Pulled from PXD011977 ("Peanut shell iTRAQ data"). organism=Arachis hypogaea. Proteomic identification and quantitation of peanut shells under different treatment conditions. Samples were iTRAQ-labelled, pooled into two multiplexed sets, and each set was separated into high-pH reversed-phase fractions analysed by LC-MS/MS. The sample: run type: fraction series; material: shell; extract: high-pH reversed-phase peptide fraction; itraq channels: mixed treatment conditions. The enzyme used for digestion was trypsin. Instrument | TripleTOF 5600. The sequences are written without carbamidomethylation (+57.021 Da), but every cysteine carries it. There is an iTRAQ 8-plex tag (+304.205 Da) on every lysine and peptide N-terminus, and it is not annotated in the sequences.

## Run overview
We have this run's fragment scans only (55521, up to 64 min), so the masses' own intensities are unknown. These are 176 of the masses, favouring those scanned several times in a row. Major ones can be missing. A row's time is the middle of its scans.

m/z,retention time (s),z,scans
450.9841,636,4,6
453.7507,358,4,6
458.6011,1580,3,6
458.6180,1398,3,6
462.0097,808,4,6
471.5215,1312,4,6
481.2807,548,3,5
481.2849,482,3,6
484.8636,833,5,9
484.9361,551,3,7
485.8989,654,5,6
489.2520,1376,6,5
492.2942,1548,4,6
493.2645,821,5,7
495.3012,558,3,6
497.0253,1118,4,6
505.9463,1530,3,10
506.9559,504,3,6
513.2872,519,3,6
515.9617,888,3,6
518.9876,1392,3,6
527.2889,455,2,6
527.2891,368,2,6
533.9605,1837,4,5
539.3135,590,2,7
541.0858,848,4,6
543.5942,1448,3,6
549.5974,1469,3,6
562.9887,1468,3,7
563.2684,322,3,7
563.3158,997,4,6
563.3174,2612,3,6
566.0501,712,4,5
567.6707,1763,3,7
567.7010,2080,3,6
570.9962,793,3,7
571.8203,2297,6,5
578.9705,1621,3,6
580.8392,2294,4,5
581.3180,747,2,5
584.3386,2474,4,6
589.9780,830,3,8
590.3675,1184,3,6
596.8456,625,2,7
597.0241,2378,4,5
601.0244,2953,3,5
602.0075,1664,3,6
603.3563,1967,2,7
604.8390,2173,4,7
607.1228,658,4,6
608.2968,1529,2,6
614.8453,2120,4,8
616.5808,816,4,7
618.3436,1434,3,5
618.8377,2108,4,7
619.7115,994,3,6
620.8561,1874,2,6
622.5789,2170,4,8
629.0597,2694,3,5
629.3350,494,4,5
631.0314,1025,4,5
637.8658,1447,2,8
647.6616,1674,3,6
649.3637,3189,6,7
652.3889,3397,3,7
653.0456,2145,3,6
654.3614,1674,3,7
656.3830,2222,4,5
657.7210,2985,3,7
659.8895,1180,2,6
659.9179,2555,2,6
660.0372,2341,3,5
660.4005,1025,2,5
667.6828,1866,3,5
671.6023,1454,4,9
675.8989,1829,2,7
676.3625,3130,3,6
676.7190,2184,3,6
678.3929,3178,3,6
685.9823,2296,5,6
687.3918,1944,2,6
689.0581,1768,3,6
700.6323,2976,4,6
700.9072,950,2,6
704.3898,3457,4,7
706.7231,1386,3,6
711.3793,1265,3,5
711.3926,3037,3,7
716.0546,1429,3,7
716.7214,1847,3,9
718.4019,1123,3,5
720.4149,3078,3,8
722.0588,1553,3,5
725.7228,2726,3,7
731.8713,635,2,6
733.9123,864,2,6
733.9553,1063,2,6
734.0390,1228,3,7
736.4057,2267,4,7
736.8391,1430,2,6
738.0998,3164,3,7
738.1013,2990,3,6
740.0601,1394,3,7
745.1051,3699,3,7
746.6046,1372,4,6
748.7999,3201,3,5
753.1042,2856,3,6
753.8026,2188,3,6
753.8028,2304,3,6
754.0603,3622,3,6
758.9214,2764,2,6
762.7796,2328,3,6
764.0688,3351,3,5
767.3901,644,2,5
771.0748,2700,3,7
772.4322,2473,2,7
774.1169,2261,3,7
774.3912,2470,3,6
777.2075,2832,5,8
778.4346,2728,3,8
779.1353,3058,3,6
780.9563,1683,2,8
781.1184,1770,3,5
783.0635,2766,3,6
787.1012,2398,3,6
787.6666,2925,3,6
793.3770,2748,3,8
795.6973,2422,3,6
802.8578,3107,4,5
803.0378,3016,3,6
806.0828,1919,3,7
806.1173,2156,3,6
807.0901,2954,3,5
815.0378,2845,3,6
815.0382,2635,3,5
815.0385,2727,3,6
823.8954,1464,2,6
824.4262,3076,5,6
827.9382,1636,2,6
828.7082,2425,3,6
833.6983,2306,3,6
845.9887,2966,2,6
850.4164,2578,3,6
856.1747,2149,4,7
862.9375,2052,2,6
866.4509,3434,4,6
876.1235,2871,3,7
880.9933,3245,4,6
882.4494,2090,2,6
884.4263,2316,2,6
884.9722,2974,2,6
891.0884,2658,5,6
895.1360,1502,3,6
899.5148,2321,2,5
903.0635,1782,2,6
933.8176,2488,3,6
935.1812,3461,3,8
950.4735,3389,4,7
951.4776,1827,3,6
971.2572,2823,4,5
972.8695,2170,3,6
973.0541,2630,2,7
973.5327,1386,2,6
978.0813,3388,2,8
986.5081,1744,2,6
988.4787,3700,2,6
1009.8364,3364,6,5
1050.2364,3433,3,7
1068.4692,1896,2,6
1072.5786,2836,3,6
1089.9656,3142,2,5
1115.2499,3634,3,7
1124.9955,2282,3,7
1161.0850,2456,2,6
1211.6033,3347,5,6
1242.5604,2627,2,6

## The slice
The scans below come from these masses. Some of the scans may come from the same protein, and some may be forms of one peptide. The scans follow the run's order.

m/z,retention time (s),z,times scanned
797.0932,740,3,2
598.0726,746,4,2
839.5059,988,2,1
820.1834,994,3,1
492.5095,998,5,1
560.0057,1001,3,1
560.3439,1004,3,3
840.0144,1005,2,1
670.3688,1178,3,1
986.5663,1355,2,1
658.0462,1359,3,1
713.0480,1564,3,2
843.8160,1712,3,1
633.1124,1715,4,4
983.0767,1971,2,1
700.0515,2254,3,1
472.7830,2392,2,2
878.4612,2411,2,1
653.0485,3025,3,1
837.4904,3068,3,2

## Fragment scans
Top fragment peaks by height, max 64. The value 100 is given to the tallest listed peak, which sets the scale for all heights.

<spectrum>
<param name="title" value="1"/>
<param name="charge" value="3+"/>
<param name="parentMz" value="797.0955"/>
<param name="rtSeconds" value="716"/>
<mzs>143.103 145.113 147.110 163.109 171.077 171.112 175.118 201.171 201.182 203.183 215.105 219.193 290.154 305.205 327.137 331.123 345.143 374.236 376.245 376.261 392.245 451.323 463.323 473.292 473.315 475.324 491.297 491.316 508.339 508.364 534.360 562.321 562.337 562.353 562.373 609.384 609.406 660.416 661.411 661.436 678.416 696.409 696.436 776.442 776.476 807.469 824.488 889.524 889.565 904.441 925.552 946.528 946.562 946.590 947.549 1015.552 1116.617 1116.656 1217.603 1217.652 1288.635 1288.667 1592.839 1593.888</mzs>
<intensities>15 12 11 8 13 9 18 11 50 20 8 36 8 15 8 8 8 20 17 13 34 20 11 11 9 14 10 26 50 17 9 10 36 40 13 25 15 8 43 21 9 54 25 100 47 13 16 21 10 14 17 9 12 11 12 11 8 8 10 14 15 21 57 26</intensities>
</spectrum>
Peak labels: {"y1 +K": 451.323, "y2 +G": 508.339, "y3 +T": 609.384, "y4 +S": 696.409, "y5 +Q": 824.488, "b1 +S": 392.245, "b2 +V": 491.316, "b3 +A": 562.353, "b4 +V": 661.411, "b5 +D": 776.442, "b6 +I": 889.524, "b7 +G": 946.562, "y4-H2O": 678.416, "b9-H2O": 1116.617, "a2": 463.323, "a3": 534.360, "internal-SNE": 331.123, "internal-NET": 345.143}
Sequences that fit:
1. SVAVDIGSTSNETQSTGK (0.99)
Source protein: ABC transporter domain-containing protein (Ahy_B01g056447, A0A445AZ12)

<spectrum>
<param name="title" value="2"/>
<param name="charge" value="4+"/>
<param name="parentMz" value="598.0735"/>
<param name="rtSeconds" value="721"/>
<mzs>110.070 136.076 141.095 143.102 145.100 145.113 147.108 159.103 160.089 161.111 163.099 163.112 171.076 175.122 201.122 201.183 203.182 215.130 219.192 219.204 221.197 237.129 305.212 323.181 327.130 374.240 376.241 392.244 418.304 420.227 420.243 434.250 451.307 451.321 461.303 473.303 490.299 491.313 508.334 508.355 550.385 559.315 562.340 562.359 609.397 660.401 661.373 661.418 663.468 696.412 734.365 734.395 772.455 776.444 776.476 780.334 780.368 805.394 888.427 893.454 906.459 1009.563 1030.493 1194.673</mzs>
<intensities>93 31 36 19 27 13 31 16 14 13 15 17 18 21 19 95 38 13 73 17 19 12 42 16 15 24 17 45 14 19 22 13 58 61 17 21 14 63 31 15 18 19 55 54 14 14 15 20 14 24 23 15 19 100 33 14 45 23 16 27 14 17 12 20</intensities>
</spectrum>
Same neutral mass as scan 1, in a different charge state and at about the same time. Shared peaks include that scan's b2, b3, b4, b5, y1, y2, y3 and y4.
Peak labels: {"y1 +K": 451.321, "y2 +G": 508.334, "y3 +T": 609.397, "y4 +S": 696.412, "b1 +S": 392.244, "b2 +V": 491.313, "b3 +A": 562.359, "b4 +V": 661.418, "b5 +D": 776.444, "b2-H2O": 473.303, "whole tag": 305.212}
Sequences that fit:
1. SVAVDIGSTSNETQSTGK (0.99)
Source protein: ABC transporter domain-containing protein (Ahy_B01g056447, A0A445AZ12)

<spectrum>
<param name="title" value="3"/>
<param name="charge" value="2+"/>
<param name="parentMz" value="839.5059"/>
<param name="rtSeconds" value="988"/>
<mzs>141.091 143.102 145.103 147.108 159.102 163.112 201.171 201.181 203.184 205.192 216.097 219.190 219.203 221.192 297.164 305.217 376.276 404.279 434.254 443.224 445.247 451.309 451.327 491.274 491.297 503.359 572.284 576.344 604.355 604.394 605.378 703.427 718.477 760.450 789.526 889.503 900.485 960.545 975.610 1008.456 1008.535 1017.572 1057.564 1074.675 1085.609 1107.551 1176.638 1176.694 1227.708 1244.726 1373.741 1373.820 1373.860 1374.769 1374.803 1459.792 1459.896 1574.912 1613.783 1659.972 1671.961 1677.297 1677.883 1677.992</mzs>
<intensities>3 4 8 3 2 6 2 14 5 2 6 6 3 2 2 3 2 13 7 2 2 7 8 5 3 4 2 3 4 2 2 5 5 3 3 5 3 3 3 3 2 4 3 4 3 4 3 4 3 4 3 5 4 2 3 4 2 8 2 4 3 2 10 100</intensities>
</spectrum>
Peak labels: {"y1 +K": 451.309, "y4 +GPL": 718.477, "y5 +A": 789.526, "b1 +E": 434.254, "b2 +G": 491.274, "b3 +I": 604.355, "b4 +V": 703.427, "b5 +G": 760.450, "b6 +E": 889.503, "b7 +A": 960.545, "b10 +GPL": 1227.708, "precursor": 1677.992}
Sequences that fit:
1. EGIVGEAGPLK (0.90)
Source protein: Serine/threonine-protein phosphatase 6 regulatory subunit (Ahy_B03g068523, A0A445A9Y5)

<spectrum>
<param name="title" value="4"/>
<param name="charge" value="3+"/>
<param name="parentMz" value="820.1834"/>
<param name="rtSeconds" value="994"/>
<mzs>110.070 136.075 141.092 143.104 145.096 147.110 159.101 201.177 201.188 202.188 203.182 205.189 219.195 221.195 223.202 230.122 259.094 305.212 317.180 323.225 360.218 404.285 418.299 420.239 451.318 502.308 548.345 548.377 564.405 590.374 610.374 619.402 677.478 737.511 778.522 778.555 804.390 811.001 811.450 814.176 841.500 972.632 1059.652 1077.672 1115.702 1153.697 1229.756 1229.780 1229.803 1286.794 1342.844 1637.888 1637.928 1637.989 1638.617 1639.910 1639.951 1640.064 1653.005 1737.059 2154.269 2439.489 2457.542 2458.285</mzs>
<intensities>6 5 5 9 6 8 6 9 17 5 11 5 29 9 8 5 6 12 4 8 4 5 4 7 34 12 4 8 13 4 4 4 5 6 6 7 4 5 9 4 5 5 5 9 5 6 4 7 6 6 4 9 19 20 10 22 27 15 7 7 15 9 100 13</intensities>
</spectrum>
Peak labels: {"y1 +K": 451.318, "y2 +L": 564.405, "y3 +L": 677.478, "y4 +T": 778.522, "y6 +GH": 972.632, "y7 +S": 1059.652, "y9 +GL": 1229.756, "y10 +L": 1342.844, "b1 +K": 737.511, "b3^2 +HE": 502.308, "b5 +IL": 1229.780, "b6 +G": 1286.794, "precursor-H2O^3": 814.176, "imm H": 110.070, "whole tag": 305.212}
Sequences that fit:
1. KHEILGLSGHTLLK (0.99)
Source protein: 2Fe-2S ferredoxin-type domain-containing protein (Ahy_B09g095250, A0A444XE35)

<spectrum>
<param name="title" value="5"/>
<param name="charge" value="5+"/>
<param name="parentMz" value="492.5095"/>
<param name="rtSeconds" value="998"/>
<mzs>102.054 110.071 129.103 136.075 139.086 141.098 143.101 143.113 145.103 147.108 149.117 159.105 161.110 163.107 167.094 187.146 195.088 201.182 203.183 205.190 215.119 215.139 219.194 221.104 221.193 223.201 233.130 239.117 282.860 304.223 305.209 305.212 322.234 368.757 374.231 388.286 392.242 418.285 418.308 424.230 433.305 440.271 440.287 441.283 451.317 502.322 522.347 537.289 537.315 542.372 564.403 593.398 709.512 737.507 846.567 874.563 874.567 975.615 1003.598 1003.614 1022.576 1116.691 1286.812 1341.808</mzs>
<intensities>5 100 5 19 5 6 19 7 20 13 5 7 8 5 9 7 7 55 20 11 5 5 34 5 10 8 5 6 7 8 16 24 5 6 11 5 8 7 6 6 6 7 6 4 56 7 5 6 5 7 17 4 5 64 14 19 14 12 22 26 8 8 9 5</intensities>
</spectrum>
The same neutral mass as scan 4, at another charge and at about the same time. Shared peaks include scan 4's b1, b6, y1 and y2.
Peak labels: {"y1 +K": 451.317, "y2 +L": 564.403, "b1 +K": 737.507, "b2 +H": 874.567, "b3 +E": 1003.614, "b4 +I": 1116.691, "b6 +LG": 1286.812, "y1-H2O": 433.305, "a1": 709.512, "a2": 846.567, "a3": 975.615, "imm E": 102.054, "imm H": 110.071, "whole tag": 305.212}
Sequences that fit:
1. KHEILGLSGHTLLK (0.99)
Source protein: 2Fe-2S ferredoxin-type domain-containing protein (Ahy_B09g095250, A0A444XE35)

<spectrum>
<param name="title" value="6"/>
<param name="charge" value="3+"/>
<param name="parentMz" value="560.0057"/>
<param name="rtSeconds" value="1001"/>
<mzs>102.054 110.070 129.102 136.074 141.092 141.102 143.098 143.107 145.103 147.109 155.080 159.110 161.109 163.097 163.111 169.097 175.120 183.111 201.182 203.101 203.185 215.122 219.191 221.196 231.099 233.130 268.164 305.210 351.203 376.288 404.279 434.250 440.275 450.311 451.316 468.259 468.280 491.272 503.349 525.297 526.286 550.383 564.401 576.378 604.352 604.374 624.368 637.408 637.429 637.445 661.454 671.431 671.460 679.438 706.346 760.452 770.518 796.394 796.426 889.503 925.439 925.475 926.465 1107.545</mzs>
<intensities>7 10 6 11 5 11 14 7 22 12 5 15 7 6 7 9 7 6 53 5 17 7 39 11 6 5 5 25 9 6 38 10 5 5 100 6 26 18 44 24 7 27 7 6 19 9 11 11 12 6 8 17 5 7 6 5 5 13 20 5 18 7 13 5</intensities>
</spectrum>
Same neutral mass as scan 3, at another charge and at about the same time. Shared peaks include that scan's b1, b2, b3, b5, b6 and y1.
Peak labels: {"y1 +K": 451.316, "y2 +L": 564.401, "y3 +P": 661.454, "b1 +E": 434.250, "b2 +G": 491.272, "b3 +I": 604.352, "b5 +VG": 760.452, "b6 +E": 889.503, "imm E": 102.054, "whole tag": 305.210}
Sequences that fit:
1. EGIVGEAGPLK (0.99)
Source protein: Serine/threonine-protein phosphatase 6 regulatory subunit (Ahy_B03g068523, A0A445A9Y5)

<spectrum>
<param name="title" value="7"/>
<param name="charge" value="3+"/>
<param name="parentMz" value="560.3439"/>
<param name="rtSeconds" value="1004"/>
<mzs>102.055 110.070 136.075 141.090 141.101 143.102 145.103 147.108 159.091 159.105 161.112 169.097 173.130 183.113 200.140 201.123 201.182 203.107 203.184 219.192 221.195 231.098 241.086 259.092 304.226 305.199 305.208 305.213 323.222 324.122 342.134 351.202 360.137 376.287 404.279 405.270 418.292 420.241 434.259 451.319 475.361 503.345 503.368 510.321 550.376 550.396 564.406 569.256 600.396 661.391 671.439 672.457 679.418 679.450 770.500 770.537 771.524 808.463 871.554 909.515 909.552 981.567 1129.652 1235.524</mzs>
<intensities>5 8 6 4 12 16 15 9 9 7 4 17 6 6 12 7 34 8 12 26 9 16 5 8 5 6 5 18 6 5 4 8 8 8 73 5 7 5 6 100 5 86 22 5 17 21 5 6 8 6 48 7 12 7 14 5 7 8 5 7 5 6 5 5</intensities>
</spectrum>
Peak labels: {"y1 +K": 451.319, "y2 +V": 550.396, "y3 +E": 679.418, "y4 +E": 808.463, "y5 +T": 909.515, "b1 +V": 404.279, "b2 +V": 503.345, "b3 +P": 600.396, "b4 +A": 671.439, "b5 +V": 770.500, "b6 +T": 871.554, "b8 +EE": 1129.652, "a1": 376.287, "a2": 475.361, "internal-PA-CO": 141.101, "internal-PA": 169.097, "internal-VT-CO": 173.130, "internal-VT-H2O": 183.113, "internal-VT": 201.123, "internal-TE": 231.098, "internal-EE": 259.092, "internal-TEE": 360.137, "imm E": 102.055, "whole tag": 305.213}
Sequences that fit:
1. VVPAVTEEVK (0.99)
Source protein: S1 motif domain-containing protein (Ahy_A10g049933, A0A445B891)

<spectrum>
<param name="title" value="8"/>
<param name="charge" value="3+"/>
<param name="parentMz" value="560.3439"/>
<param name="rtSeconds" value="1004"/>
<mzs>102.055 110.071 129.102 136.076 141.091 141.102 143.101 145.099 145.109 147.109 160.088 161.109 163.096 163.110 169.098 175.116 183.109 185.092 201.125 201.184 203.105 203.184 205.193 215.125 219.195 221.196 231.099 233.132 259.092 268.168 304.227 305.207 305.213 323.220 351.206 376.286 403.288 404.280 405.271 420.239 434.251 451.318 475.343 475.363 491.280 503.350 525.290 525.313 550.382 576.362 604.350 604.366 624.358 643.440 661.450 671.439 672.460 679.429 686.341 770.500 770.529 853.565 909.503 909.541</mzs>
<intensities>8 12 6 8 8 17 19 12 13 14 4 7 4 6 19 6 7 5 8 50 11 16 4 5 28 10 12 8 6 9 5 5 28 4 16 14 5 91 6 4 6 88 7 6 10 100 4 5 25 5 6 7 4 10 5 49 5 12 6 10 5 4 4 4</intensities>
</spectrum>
Same precursor as scan 7 and at about the same time. The peaks in common include that scan's b1, b2, b4, b5, y1 and y3.
Peak labels: {"y1 +K": 451.318, "y2 +V": 550.382, "y3 +E": 679.429, "b1 +V": 404.280, "b2 +V": 503.350, "b4 +PA": 671.439, "b5 +V": 770.500, "a1": 376.286, "a4": 643.440, "internal-PA-CO": 141.102, "internal-PA": 169.098, "internal-VT": 201.125, "internal-TE": 231.099, "internal-EE": 259.092, "imm E": 102.055, "whole tag": 305.213}
Sequences that fit:
1. VVPAVTEEVK (0.99)
Source protein: S1 motif domain-containing protein (Ahy_A10g049933, A0A445B891)

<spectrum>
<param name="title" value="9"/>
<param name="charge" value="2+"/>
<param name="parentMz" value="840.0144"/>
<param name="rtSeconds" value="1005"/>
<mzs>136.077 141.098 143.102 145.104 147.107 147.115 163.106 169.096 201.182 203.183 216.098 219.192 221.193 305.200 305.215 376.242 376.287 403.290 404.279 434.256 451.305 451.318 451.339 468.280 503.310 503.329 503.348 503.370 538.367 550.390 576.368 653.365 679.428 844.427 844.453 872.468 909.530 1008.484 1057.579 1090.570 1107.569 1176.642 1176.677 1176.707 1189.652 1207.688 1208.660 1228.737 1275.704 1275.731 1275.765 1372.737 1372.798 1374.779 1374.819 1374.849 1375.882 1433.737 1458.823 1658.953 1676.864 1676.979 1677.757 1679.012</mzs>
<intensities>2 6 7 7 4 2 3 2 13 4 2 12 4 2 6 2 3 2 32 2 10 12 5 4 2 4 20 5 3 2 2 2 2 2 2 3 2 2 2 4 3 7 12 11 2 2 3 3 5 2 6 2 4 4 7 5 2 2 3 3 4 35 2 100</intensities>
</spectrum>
The same neutral mass as scan 7, at another charge and at about the same time. Shared peaks include that scan's b1, b2, y1, y2, y3 and y5.
Peak labels: {"y1 +K": 451.318, "y2 +V": 550.390, "y3 +E": 679.428, "y5 +TE": 909.530, "y8 +PAV": 1176.677, "y9 +V": 1275.731, "b1 +V": 404.279, "b2 +V": 503.348, "a1": 376.287, "precursor": 1679.012, "whole tag": 305.215}
Sequences that fit:
1. VVPAVTEEVK (0.99)
Source protein: S1 motif domain-containing protein (Ahy_A10g049933, A0A445B891)

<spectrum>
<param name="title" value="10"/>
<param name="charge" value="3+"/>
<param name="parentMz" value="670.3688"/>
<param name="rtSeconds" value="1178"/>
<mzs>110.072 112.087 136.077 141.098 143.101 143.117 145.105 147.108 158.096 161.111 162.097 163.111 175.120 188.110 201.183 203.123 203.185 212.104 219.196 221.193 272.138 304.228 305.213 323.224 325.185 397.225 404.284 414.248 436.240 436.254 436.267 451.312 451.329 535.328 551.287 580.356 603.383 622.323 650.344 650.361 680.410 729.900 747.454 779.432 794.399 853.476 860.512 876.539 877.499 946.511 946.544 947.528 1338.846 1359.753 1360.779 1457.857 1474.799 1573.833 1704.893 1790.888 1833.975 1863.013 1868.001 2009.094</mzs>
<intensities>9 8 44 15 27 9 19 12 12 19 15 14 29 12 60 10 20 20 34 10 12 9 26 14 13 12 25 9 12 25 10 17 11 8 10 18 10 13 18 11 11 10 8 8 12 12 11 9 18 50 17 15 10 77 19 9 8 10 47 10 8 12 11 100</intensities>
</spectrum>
Peak labels: {"y1 +R": 175.120, "y4 +VYN": 551.287, "y5 +A": 622.323, "y8 +PNL": 946.511, "y12": 1359.753, "y13 +D": 1474.799, "y14 +V": 1573.833, "b1 +M": 436.254, "b2 +V": 535.328, "b3 +D": 650.344, "b5 +SG": 794.399, "b11^2": 729.900, "b12^2 +V": 779.432, "y2-NH3": 272.138, "precursor": 2009.094, "internal-PNL": 325.185, "internal-SGLR": 414.248, "imm R-NH3": 112.087, "imm Y": 136.077, "whole tag": 305.213}
Sequences that fit:
1. MVDSGLRPNLAVYNR (0.99)
Source protein: Pentatricopeptide repeat-containing protein (Ahy_A08g038007, A0A445BSL7)

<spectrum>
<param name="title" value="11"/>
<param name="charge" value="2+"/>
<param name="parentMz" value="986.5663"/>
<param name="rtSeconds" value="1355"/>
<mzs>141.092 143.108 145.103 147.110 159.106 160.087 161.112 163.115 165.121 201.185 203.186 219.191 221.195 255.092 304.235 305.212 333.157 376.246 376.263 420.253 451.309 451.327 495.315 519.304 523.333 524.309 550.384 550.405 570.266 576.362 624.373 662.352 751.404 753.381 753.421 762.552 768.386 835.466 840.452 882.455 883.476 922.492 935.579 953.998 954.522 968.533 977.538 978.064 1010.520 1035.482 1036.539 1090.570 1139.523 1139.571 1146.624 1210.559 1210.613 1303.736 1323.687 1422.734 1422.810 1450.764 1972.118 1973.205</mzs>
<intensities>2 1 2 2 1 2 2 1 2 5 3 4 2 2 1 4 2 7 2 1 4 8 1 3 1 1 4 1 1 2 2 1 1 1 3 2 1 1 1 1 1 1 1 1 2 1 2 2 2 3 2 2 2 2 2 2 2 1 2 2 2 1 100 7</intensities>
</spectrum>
Peak labels: {"y1 +K": 451.327, "y2 +V": 550.384, "y4 +LV": 762.552, "b1 +A": 376.246, "b2 +F": 523.333, "b3 +T": 624.373, "b4 +E": 753.421, "b5 +E": 882.455, "b6 +Q": 1010.520, "b7 +E": 1139.571, "b8 +A": 1210.613, "b9 +L": 1323.687, "b10 +V": 1422.734, "a2": 495.315, "precursor-NH3^2": 978.064}
Sequences that fit:
1. AFTEEQEALVVK (0.99)
Source protein: Non-symbiotic hemoglobin (GLB1, A0A342LJ68)

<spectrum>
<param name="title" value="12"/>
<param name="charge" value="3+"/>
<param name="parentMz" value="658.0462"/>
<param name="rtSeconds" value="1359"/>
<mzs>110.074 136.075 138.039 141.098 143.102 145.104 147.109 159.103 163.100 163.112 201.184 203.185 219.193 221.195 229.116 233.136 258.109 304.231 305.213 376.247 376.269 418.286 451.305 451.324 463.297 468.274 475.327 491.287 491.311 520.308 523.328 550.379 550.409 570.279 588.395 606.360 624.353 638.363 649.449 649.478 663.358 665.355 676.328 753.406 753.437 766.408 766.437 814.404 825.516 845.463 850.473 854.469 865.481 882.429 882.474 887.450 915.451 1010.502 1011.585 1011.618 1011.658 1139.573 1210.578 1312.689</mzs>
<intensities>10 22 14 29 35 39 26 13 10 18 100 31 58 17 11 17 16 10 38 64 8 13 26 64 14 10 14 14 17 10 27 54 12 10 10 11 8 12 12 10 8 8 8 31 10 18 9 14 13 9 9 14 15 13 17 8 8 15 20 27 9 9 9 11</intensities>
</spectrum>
The same neutral mass as scan 11, at another charge and at about the same time. The peaks in common include scan 11's b1, b2, b4, b6, b7, y1 and y2.
Peak labels: {"y1 +K": 451.324, "y2 +V": 550.379, "y3 +V": 649.449, "b1 +A": 376.247, "b2 +F": 523.328, "b3 +T": 624.353, "b4 +E": 753.406, "b5 +E": 882.429, "b6 +Q": 1010.502, "b7 +E": 1139.573, "b8 +A": 1210.578, "b3-H2O": 606.360, "whole tag": 305.213}
Sequences that fit:
1. AFTEEQEALVVK (0.99)
Source protein: Non-symbiotic hemoglobin (GLB1, A0A342LJ68)

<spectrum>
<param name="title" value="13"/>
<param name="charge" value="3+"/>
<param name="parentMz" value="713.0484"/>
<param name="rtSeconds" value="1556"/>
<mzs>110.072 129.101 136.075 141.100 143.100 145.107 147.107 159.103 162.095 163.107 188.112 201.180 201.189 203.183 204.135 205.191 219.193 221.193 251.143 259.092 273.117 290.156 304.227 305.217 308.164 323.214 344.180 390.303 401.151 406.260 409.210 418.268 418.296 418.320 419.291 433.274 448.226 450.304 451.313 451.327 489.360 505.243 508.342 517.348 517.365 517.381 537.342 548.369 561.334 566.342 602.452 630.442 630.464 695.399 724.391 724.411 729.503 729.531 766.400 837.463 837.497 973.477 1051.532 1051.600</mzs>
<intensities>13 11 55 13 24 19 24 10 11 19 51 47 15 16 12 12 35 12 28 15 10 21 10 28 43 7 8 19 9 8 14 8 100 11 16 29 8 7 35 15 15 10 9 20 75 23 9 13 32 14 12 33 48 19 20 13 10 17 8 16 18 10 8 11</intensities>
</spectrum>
Peak labels: {"y1 +K": 451.313, "y2 +D": 566.342, "y3 +E": 695.399, "y5 +DY": 973.477, "b1 +Q": 433.274, "b2 +Q": 561.334, "b3 +Y": 724.391, "b4 +L": 837.463, "imm Y": 136.075}
Sequences that fit:
1. QQYLVDIDYEDK (0.99)
Source protein: Uncharacterized protein (Ahy_A02g005610, A0A445E7D0)

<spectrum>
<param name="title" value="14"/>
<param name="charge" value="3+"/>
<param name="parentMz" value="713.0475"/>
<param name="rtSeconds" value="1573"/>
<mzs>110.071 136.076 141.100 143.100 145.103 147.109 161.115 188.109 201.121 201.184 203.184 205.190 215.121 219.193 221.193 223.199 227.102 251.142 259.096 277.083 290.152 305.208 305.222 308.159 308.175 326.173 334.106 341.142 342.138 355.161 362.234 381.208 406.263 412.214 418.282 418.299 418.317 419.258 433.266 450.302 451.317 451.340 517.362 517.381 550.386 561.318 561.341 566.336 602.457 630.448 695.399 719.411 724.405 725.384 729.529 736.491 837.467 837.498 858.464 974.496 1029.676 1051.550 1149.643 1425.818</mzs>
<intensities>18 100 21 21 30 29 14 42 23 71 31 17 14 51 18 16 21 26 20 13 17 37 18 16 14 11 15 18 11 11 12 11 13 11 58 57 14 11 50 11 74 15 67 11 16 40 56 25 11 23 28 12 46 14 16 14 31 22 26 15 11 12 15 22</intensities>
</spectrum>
The same precursor as scan 13 and at about the same time. Shared peaks include that scan's b1, b2, b3, b4, y1, y2 and y3.
Peak labels: {"y1 +K": 451.317, "y2 +D": 566.336, "y3 +E": 695.399, "y4 +Y": 858.464, "b1 +Q": 433.266, "b2 +Q": 561.341, "b3 +Y": 724.405, "b4 +L": 837.467, "imm Y": 136.076}
Sequences that fit:
1. QQYLVDIDYEDK (0.99)
Source protein: Uncharacterized protein (Ahy_A02g005610, A0A445E7D0)

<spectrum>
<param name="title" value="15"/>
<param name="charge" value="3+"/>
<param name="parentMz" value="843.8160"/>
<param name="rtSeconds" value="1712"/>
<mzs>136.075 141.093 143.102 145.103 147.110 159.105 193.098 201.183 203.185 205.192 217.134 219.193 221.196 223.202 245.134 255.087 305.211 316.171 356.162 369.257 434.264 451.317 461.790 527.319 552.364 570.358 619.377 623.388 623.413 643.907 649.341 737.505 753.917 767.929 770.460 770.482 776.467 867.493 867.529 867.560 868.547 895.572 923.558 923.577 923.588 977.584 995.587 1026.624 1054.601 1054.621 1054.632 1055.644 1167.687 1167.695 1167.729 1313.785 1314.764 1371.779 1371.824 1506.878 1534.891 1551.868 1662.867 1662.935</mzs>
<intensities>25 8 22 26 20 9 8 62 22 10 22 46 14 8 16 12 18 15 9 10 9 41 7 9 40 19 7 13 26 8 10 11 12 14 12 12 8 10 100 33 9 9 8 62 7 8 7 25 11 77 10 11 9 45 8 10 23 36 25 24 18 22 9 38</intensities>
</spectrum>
Peak labels: {"y1 +K": 451.317, "y2 +T": 552.364, "y3 +A": 623.413, "y4 +F": 770.482, "y5 +P": 867.529, "y5^2": 434.264, "y6 +Q": 995.587, "b1 +K": 737.505, "b1^2": 369.257, "b3 +GE": 923.577, "b4 +M": 1054.621, "b5 +I": 1167.695, "b6 +F": 1314.764, "b7 +G": 1371.779, "b8^2 +Y": 767.929, "b9 +Q": 1662.935, "y6-H2O": 977.584, "a3": 895.572, "a4": 1026.624, "internal-MI-CO": 217.134, "internal-MI": 245.134, "imm Y": 136.075, "whole tag": 305.211}
Sequences that fit:
1. KGEMIFGYQPFATK (0.65)
2. KGEMLFGYQPFATK (0.35)
Mass alone cannot separate the I and L versions.
Source protein: Allene oxide synthase (Ahy_A10g046823, A0A445B0S3)

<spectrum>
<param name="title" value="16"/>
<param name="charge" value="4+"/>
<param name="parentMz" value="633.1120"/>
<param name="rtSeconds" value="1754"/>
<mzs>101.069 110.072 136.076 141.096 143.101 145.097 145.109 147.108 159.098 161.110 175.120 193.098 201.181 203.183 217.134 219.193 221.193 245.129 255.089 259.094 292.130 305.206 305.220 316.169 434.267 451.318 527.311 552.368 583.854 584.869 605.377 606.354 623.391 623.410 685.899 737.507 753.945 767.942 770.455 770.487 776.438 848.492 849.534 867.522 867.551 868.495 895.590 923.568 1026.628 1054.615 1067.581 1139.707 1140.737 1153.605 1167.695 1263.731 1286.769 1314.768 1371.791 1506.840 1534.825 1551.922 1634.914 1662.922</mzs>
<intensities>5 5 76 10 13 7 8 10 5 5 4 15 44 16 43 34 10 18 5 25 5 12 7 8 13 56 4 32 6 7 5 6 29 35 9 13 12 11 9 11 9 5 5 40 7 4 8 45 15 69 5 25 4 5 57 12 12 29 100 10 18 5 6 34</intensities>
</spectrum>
Peak labels: {"y1 +K": 451.318, "y2 +T": 552.368, "y3 +A": 623.410, "y5 +PF": 867.522, "y5^2": 434.267, "b1 +K": 737.507, "b3 +GE": 923.568, "b4 +M": 1054.615, "b5 +I": 1167.695, "b6 +F": 1314.768, "b7 +G": 1371.791, "b8 +Y": 1534.825, "b8^2": 767.942, "b9 +Q": 1662.922, "a3": 895.590, "a4": 1026.628, "a5": 1139.707, "a6": 1286.769, "a9": 1634.914, "internal-PF-CO": 217.134, "internal-PF": 245.129, "internal-YQ": 292.130, "imm Q": 101.069, "imm Y": 136.076}
Sequences that fit:
1. KGEMIFGYQPFATK (0.65)
2. KGEMLFGYQPFATK (0.35)
Mass alone cannot separate the I and L versions.
Source protein: Allene oxide synthase (Ahy_A10g046823, A0A445B0S3)

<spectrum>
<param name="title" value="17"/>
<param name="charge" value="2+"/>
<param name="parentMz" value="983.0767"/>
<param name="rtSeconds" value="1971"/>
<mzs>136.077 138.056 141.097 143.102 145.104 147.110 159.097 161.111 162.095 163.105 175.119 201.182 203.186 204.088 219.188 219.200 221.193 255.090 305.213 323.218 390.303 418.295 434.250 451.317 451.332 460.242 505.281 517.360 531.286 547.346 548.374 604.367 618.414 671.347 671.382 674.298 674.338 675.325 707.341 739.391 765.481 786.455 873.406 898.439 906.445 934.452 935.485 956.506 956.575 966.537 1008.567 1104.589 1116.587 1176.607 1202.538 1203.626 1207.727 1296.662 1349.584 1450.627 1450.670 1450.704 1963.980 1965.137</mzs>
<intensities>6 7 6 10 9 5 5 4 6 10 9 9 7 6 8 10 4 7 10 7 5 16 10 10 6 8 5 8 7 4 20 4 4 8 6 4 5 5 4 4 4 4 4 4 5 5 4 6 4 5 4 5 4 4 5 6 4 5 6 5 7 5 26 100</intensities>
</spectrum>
Peak labels: {"y1 +K": 451.317, "y2 +P": 548.374, "b1 +E": 434.250, "b2 +L": 547.346, "b5 +EEE": 934.452, "b7 +LG": 1104.589, "b8 +V": 1203.626, "precursor": 1965.137, "whole tag": 305.213}
Sequences that fit:
1. ELEEELGVTLPK (0.90)
Source protein: Nudix hydrolase domain-containing protein (Ahy_A04g021623, A0A445DL13)

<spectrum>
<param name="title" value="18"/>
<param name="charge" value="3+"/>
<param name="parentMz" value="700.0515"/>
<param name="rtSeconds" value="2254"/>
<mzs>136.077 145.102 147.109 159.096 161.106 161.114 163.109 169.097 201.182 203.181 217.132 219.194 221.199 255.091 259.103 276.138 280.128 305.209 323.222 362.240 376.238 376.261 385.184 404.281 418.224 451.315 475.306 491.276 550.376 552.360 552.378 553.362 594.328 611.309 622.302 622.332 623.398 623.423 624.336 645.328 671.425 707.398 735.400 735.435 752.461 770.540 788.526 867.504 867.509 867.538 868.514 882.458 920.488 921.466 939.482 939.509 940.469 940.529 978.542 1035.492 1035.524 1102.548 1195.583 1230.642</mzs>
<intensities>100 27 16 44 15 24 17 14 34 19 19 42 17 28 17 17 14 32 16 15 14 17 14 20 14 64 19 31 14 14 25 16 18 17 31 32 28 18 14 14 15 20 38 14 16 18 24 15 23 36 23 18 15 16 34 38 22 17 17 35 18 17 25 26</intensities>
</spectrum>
Peak labels: {"y1 +K": 451.315, "y2 +T": 552.360, "y3 +A": 623.398, "y5 +PF": 867.538, "b1 +G": 362.240, "b2 +E": 491.276, "b3 +M": 622.302, "b4 +L": 735.400, "b5 +F": 882.458, "b6 +G": 939.482, "b7 +Y": 1102.548, "y4-H2O": 752.461, "y6-NH3": 978.542, "b6-H2O": 921.466, "a3": 594.328, "a4": 707.398, "imm Y": 136.077, "whole tag": 305.209, "y2 iso1": 553.362}
Sequences that fit:
1. GEMLFGYQPFATK with an M+1 precursor (0.70)
2. GEMIFGYQPFATK with an M+1 precursor (0.25)
Mass alone cannot separate the I and L versions.
Source protein: Allene oxide synthase (Ahy_A10g046823, A0A445B0S3)

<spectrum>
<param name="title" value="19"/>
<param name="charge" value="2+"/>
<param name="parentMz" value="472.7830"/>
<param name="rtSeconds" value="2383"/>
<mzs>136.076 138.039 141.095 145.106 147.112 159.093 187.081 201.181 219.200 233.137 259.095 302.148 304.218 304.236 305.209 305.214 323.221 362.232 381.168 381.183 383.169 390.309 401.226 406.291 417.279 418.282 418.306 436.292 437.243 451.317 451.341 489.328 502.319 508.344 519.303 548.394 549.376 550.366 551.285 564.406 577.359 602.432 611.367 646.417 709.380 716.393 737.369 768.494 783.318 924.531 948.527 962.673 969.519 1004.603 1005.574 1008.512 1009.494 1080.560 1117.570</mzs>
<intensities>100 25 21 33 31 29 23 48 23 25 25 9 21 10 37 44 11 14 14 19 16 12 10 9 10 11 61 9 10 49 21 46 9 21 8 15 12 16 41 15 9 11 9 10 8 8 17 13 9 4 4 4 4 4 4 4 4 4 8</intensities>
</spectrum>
Peak labels: none
Sequences that fit: no confident match

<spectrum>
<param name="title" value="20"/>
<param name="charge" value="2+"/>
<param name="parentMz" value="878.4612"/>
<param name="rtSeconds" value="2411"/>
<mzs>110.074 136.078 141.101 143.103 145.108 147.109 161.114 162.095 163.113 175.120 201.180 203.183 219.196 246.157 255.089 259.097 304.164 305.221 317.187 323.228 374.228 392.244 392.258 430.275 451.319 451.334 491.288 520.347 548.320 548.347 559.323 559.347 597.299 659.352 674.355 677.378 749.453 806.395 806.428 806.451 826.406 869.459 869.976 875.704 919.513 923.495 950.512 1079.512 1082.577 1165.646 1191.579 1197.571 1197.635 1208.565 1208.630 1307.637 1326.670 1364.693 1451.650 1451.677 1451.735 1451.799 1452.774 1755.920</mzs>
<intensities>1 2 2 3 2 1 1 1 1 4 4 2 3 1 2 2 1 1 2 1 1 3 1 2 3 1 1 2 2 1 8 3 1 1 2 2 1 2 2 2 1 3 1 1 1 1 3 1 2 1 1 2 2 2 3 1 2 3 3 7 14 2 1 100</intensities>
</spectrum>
Peak labels: {"y1 +R": 175.120, "y2 +A": 246.157, "y3 +A": 317.187, "y4 +L": 430.275, "y5 +E": 559.323, "y6 +D": 674.355, "y8 +LY": 950.512, "y10 +EE": 1208.565, "y11 +V": 1307.637, "y12 +G": 1364.693, "b1 +S": 392.244, "b4 +GVE": 677.378, "b5 +E": 806.428, "b6 +L": 919.513, "b7 +Y": 1082.577, "b8 +D": 1197.571, "a3": 520.347, "precursor-H2O^2": 869.459, "precursor": 1755.920, "imm Y": 136.078}
Sequences that fit:
1. SGVEELYDELAAR (0.99)
Source protein: Amino acid transporter transmembrane domain-containing protein (Ahy_B06g079909, A0A444YGH6)

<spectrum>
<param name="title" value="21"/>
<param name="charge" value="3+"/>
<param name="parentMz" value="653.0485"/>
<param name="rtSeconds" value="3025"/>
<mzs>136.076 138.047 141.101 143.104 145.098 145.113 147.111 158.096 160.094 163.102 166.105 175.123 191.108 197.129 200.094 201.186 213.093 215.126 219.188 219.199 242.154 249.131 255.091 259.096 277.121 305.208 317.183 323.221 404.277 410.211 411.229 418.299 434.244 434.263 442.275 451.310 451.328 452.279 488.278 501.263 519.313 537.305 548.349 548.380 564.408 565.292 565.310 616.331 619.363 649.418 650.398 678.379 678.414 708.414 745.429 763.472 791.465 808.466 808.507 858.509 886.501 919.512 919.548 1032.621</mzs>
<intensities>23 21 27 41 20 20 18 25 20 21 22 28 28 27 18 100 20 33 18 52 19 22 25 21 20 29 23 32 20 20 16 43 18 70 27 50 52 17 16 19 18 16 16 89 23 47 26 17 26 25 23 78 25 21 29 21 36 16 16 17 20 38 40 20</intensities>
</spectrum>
Peak labels: {"y1 +K": 451.310, "y2 +P": 548.380, "y3 +T": 649.418, "b1 +E": 434.263, "b2 +M": 565.292, "b3 +L": 678.379, "b4 +L": 791.465, "b5 +Q": 919.512, "b6 +I": 1032.621, "a2": 537.305, "a3": 650.398, "a4": 763.472}
Sequences that fit:
1. EMLLQIFETPK (0.99)
Source protein: Brix domain-containing protein (Ahy_A04g017414, A0A445DAW5)

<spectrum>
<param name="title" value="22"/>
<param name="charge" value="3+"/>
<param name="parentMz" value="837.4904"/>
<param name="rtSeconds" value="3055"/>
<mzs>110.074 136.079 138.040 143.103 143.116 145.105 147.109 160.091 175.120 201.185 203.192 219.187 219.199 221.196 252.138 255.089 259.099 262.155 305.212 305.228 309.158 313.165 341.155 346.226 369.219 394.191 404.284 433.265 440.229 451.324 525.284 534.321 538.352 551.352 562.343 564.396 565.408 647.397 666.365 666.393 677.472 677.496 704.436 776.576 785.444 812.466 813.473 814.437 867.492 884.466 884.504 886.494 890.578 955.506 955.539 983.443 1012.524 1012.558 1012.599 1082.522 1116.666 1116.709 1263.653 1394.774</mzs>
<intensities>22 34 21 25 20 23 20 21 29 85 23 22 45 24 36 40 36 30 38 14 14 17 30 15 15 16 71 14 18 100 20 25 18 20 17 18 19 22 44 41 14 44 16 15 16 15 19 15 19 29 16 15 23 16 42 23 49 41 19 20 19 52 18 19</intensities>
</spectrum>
Peak labels: none
Sequences that fit: unknown

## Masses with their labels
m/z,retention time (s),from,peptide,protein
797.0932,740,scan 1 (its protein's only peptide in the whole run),SVAVDIGSTSNETQSTGK,ABC transporter domain-containing protein (A0A445AZ12) (rests on one peptide)
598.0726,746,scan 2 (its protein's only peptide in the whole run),SVAVDIGSTSNETQSTGK,ABC transporter domain-containing protein (A0A445AZ12) (rests on one peptide)
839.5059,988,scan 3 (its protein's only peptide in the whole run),EGIVGEAGPLK,Serine/threonine-protein phosphatase 6 regulatory subunit (A0A445A9Y5) (rests on one peptide)
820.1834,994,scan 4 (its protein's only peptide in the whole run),KHEILGLSGHTLLK,2Fe-2S ferredoxin-type domain-containing protein (A0A444XE35) (rests on one peptide)
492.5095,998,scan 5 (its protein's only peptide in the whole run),KHEILGLSGHTLLK,2Fe-2S ferredoxin-type domain-containing protein (A0A444XE35) (rests on one peptide)
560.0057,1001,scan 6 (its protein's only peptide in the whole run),EGIVGEAGPLK,Serine/threonine-protein phosphatase 6 regulatory subunit (A0A445A9Y5) (rests on one peptide)
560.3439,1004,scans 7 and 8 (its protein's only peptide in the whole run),VVPAVTEEVK,S1 motif domain-containing protein (A0A445B891) (rests on one peptide)
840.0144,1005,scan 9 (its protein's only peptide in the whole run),VVPAVTEEVK,S1 motif domain-containing protein (A0A445B891) (rests on one peptide)
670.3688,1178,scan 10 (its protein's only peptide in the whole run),MVDSGLRPNLAVYNR,Pentatricopeptide repeat-containing protein (A0A445BSL7) (rests on one peptide)
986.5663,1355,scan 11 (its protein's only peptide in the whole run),AFTEEQEALVVK,GLB1 (rests on one peptide)
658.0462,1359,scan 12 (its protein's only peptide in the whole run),AFTEEQEALVVK,GLB1 (rests on one peptide)
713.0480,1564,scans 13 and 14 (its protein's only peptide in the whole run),QQYLVDIDYEDK,Uncharacterized protein (A0A445E7D0) (rests on one peptide)
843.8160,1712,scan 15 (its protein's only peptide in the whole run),KGEMIFGYQPFATK (I or L uncertain),Allene oxide synthase (A0A445B0S3) (rests on one peptide)
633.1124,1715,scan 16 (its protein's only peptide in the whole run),KGEMIFGYQPFATK (I or L uncertain),Allene oxide synthase (A0A445B0S3) (rests on one peptide)
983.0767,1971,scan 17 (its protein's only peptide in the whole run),ELEEELGVTLPK,Nudix hydrolase domain-containing protein (A0A445DL13) (rests on one peptide)
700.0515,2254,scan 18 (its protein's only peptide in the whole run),GEMLFGYQPFATK with an M+1 precursor (I or L uncertain),Allene oxide synthase (A0A445B0S3) (rests on one peptide)
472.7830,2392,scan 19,unlabelled,-
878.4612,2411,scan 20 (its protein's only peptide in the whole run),SGVEELYDELAAR,Amino acid transporter transmembrane domain-containing protein (A0A444YGH6) (rests on one peptide)
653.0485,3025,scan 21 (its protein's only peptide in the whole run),EMLLQIFETPK,Brix domain-containing protein (A0A445DAW5) (rests on one peptide)
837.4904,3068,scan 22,unlabelled,-

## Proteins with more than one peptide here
- Scans 15, 16 and 18: 2 peptides of Allene oxide synthase (Ahy_A10g046823, A0A445B0S3). These scans cover residues 376-389 of its 484 residues.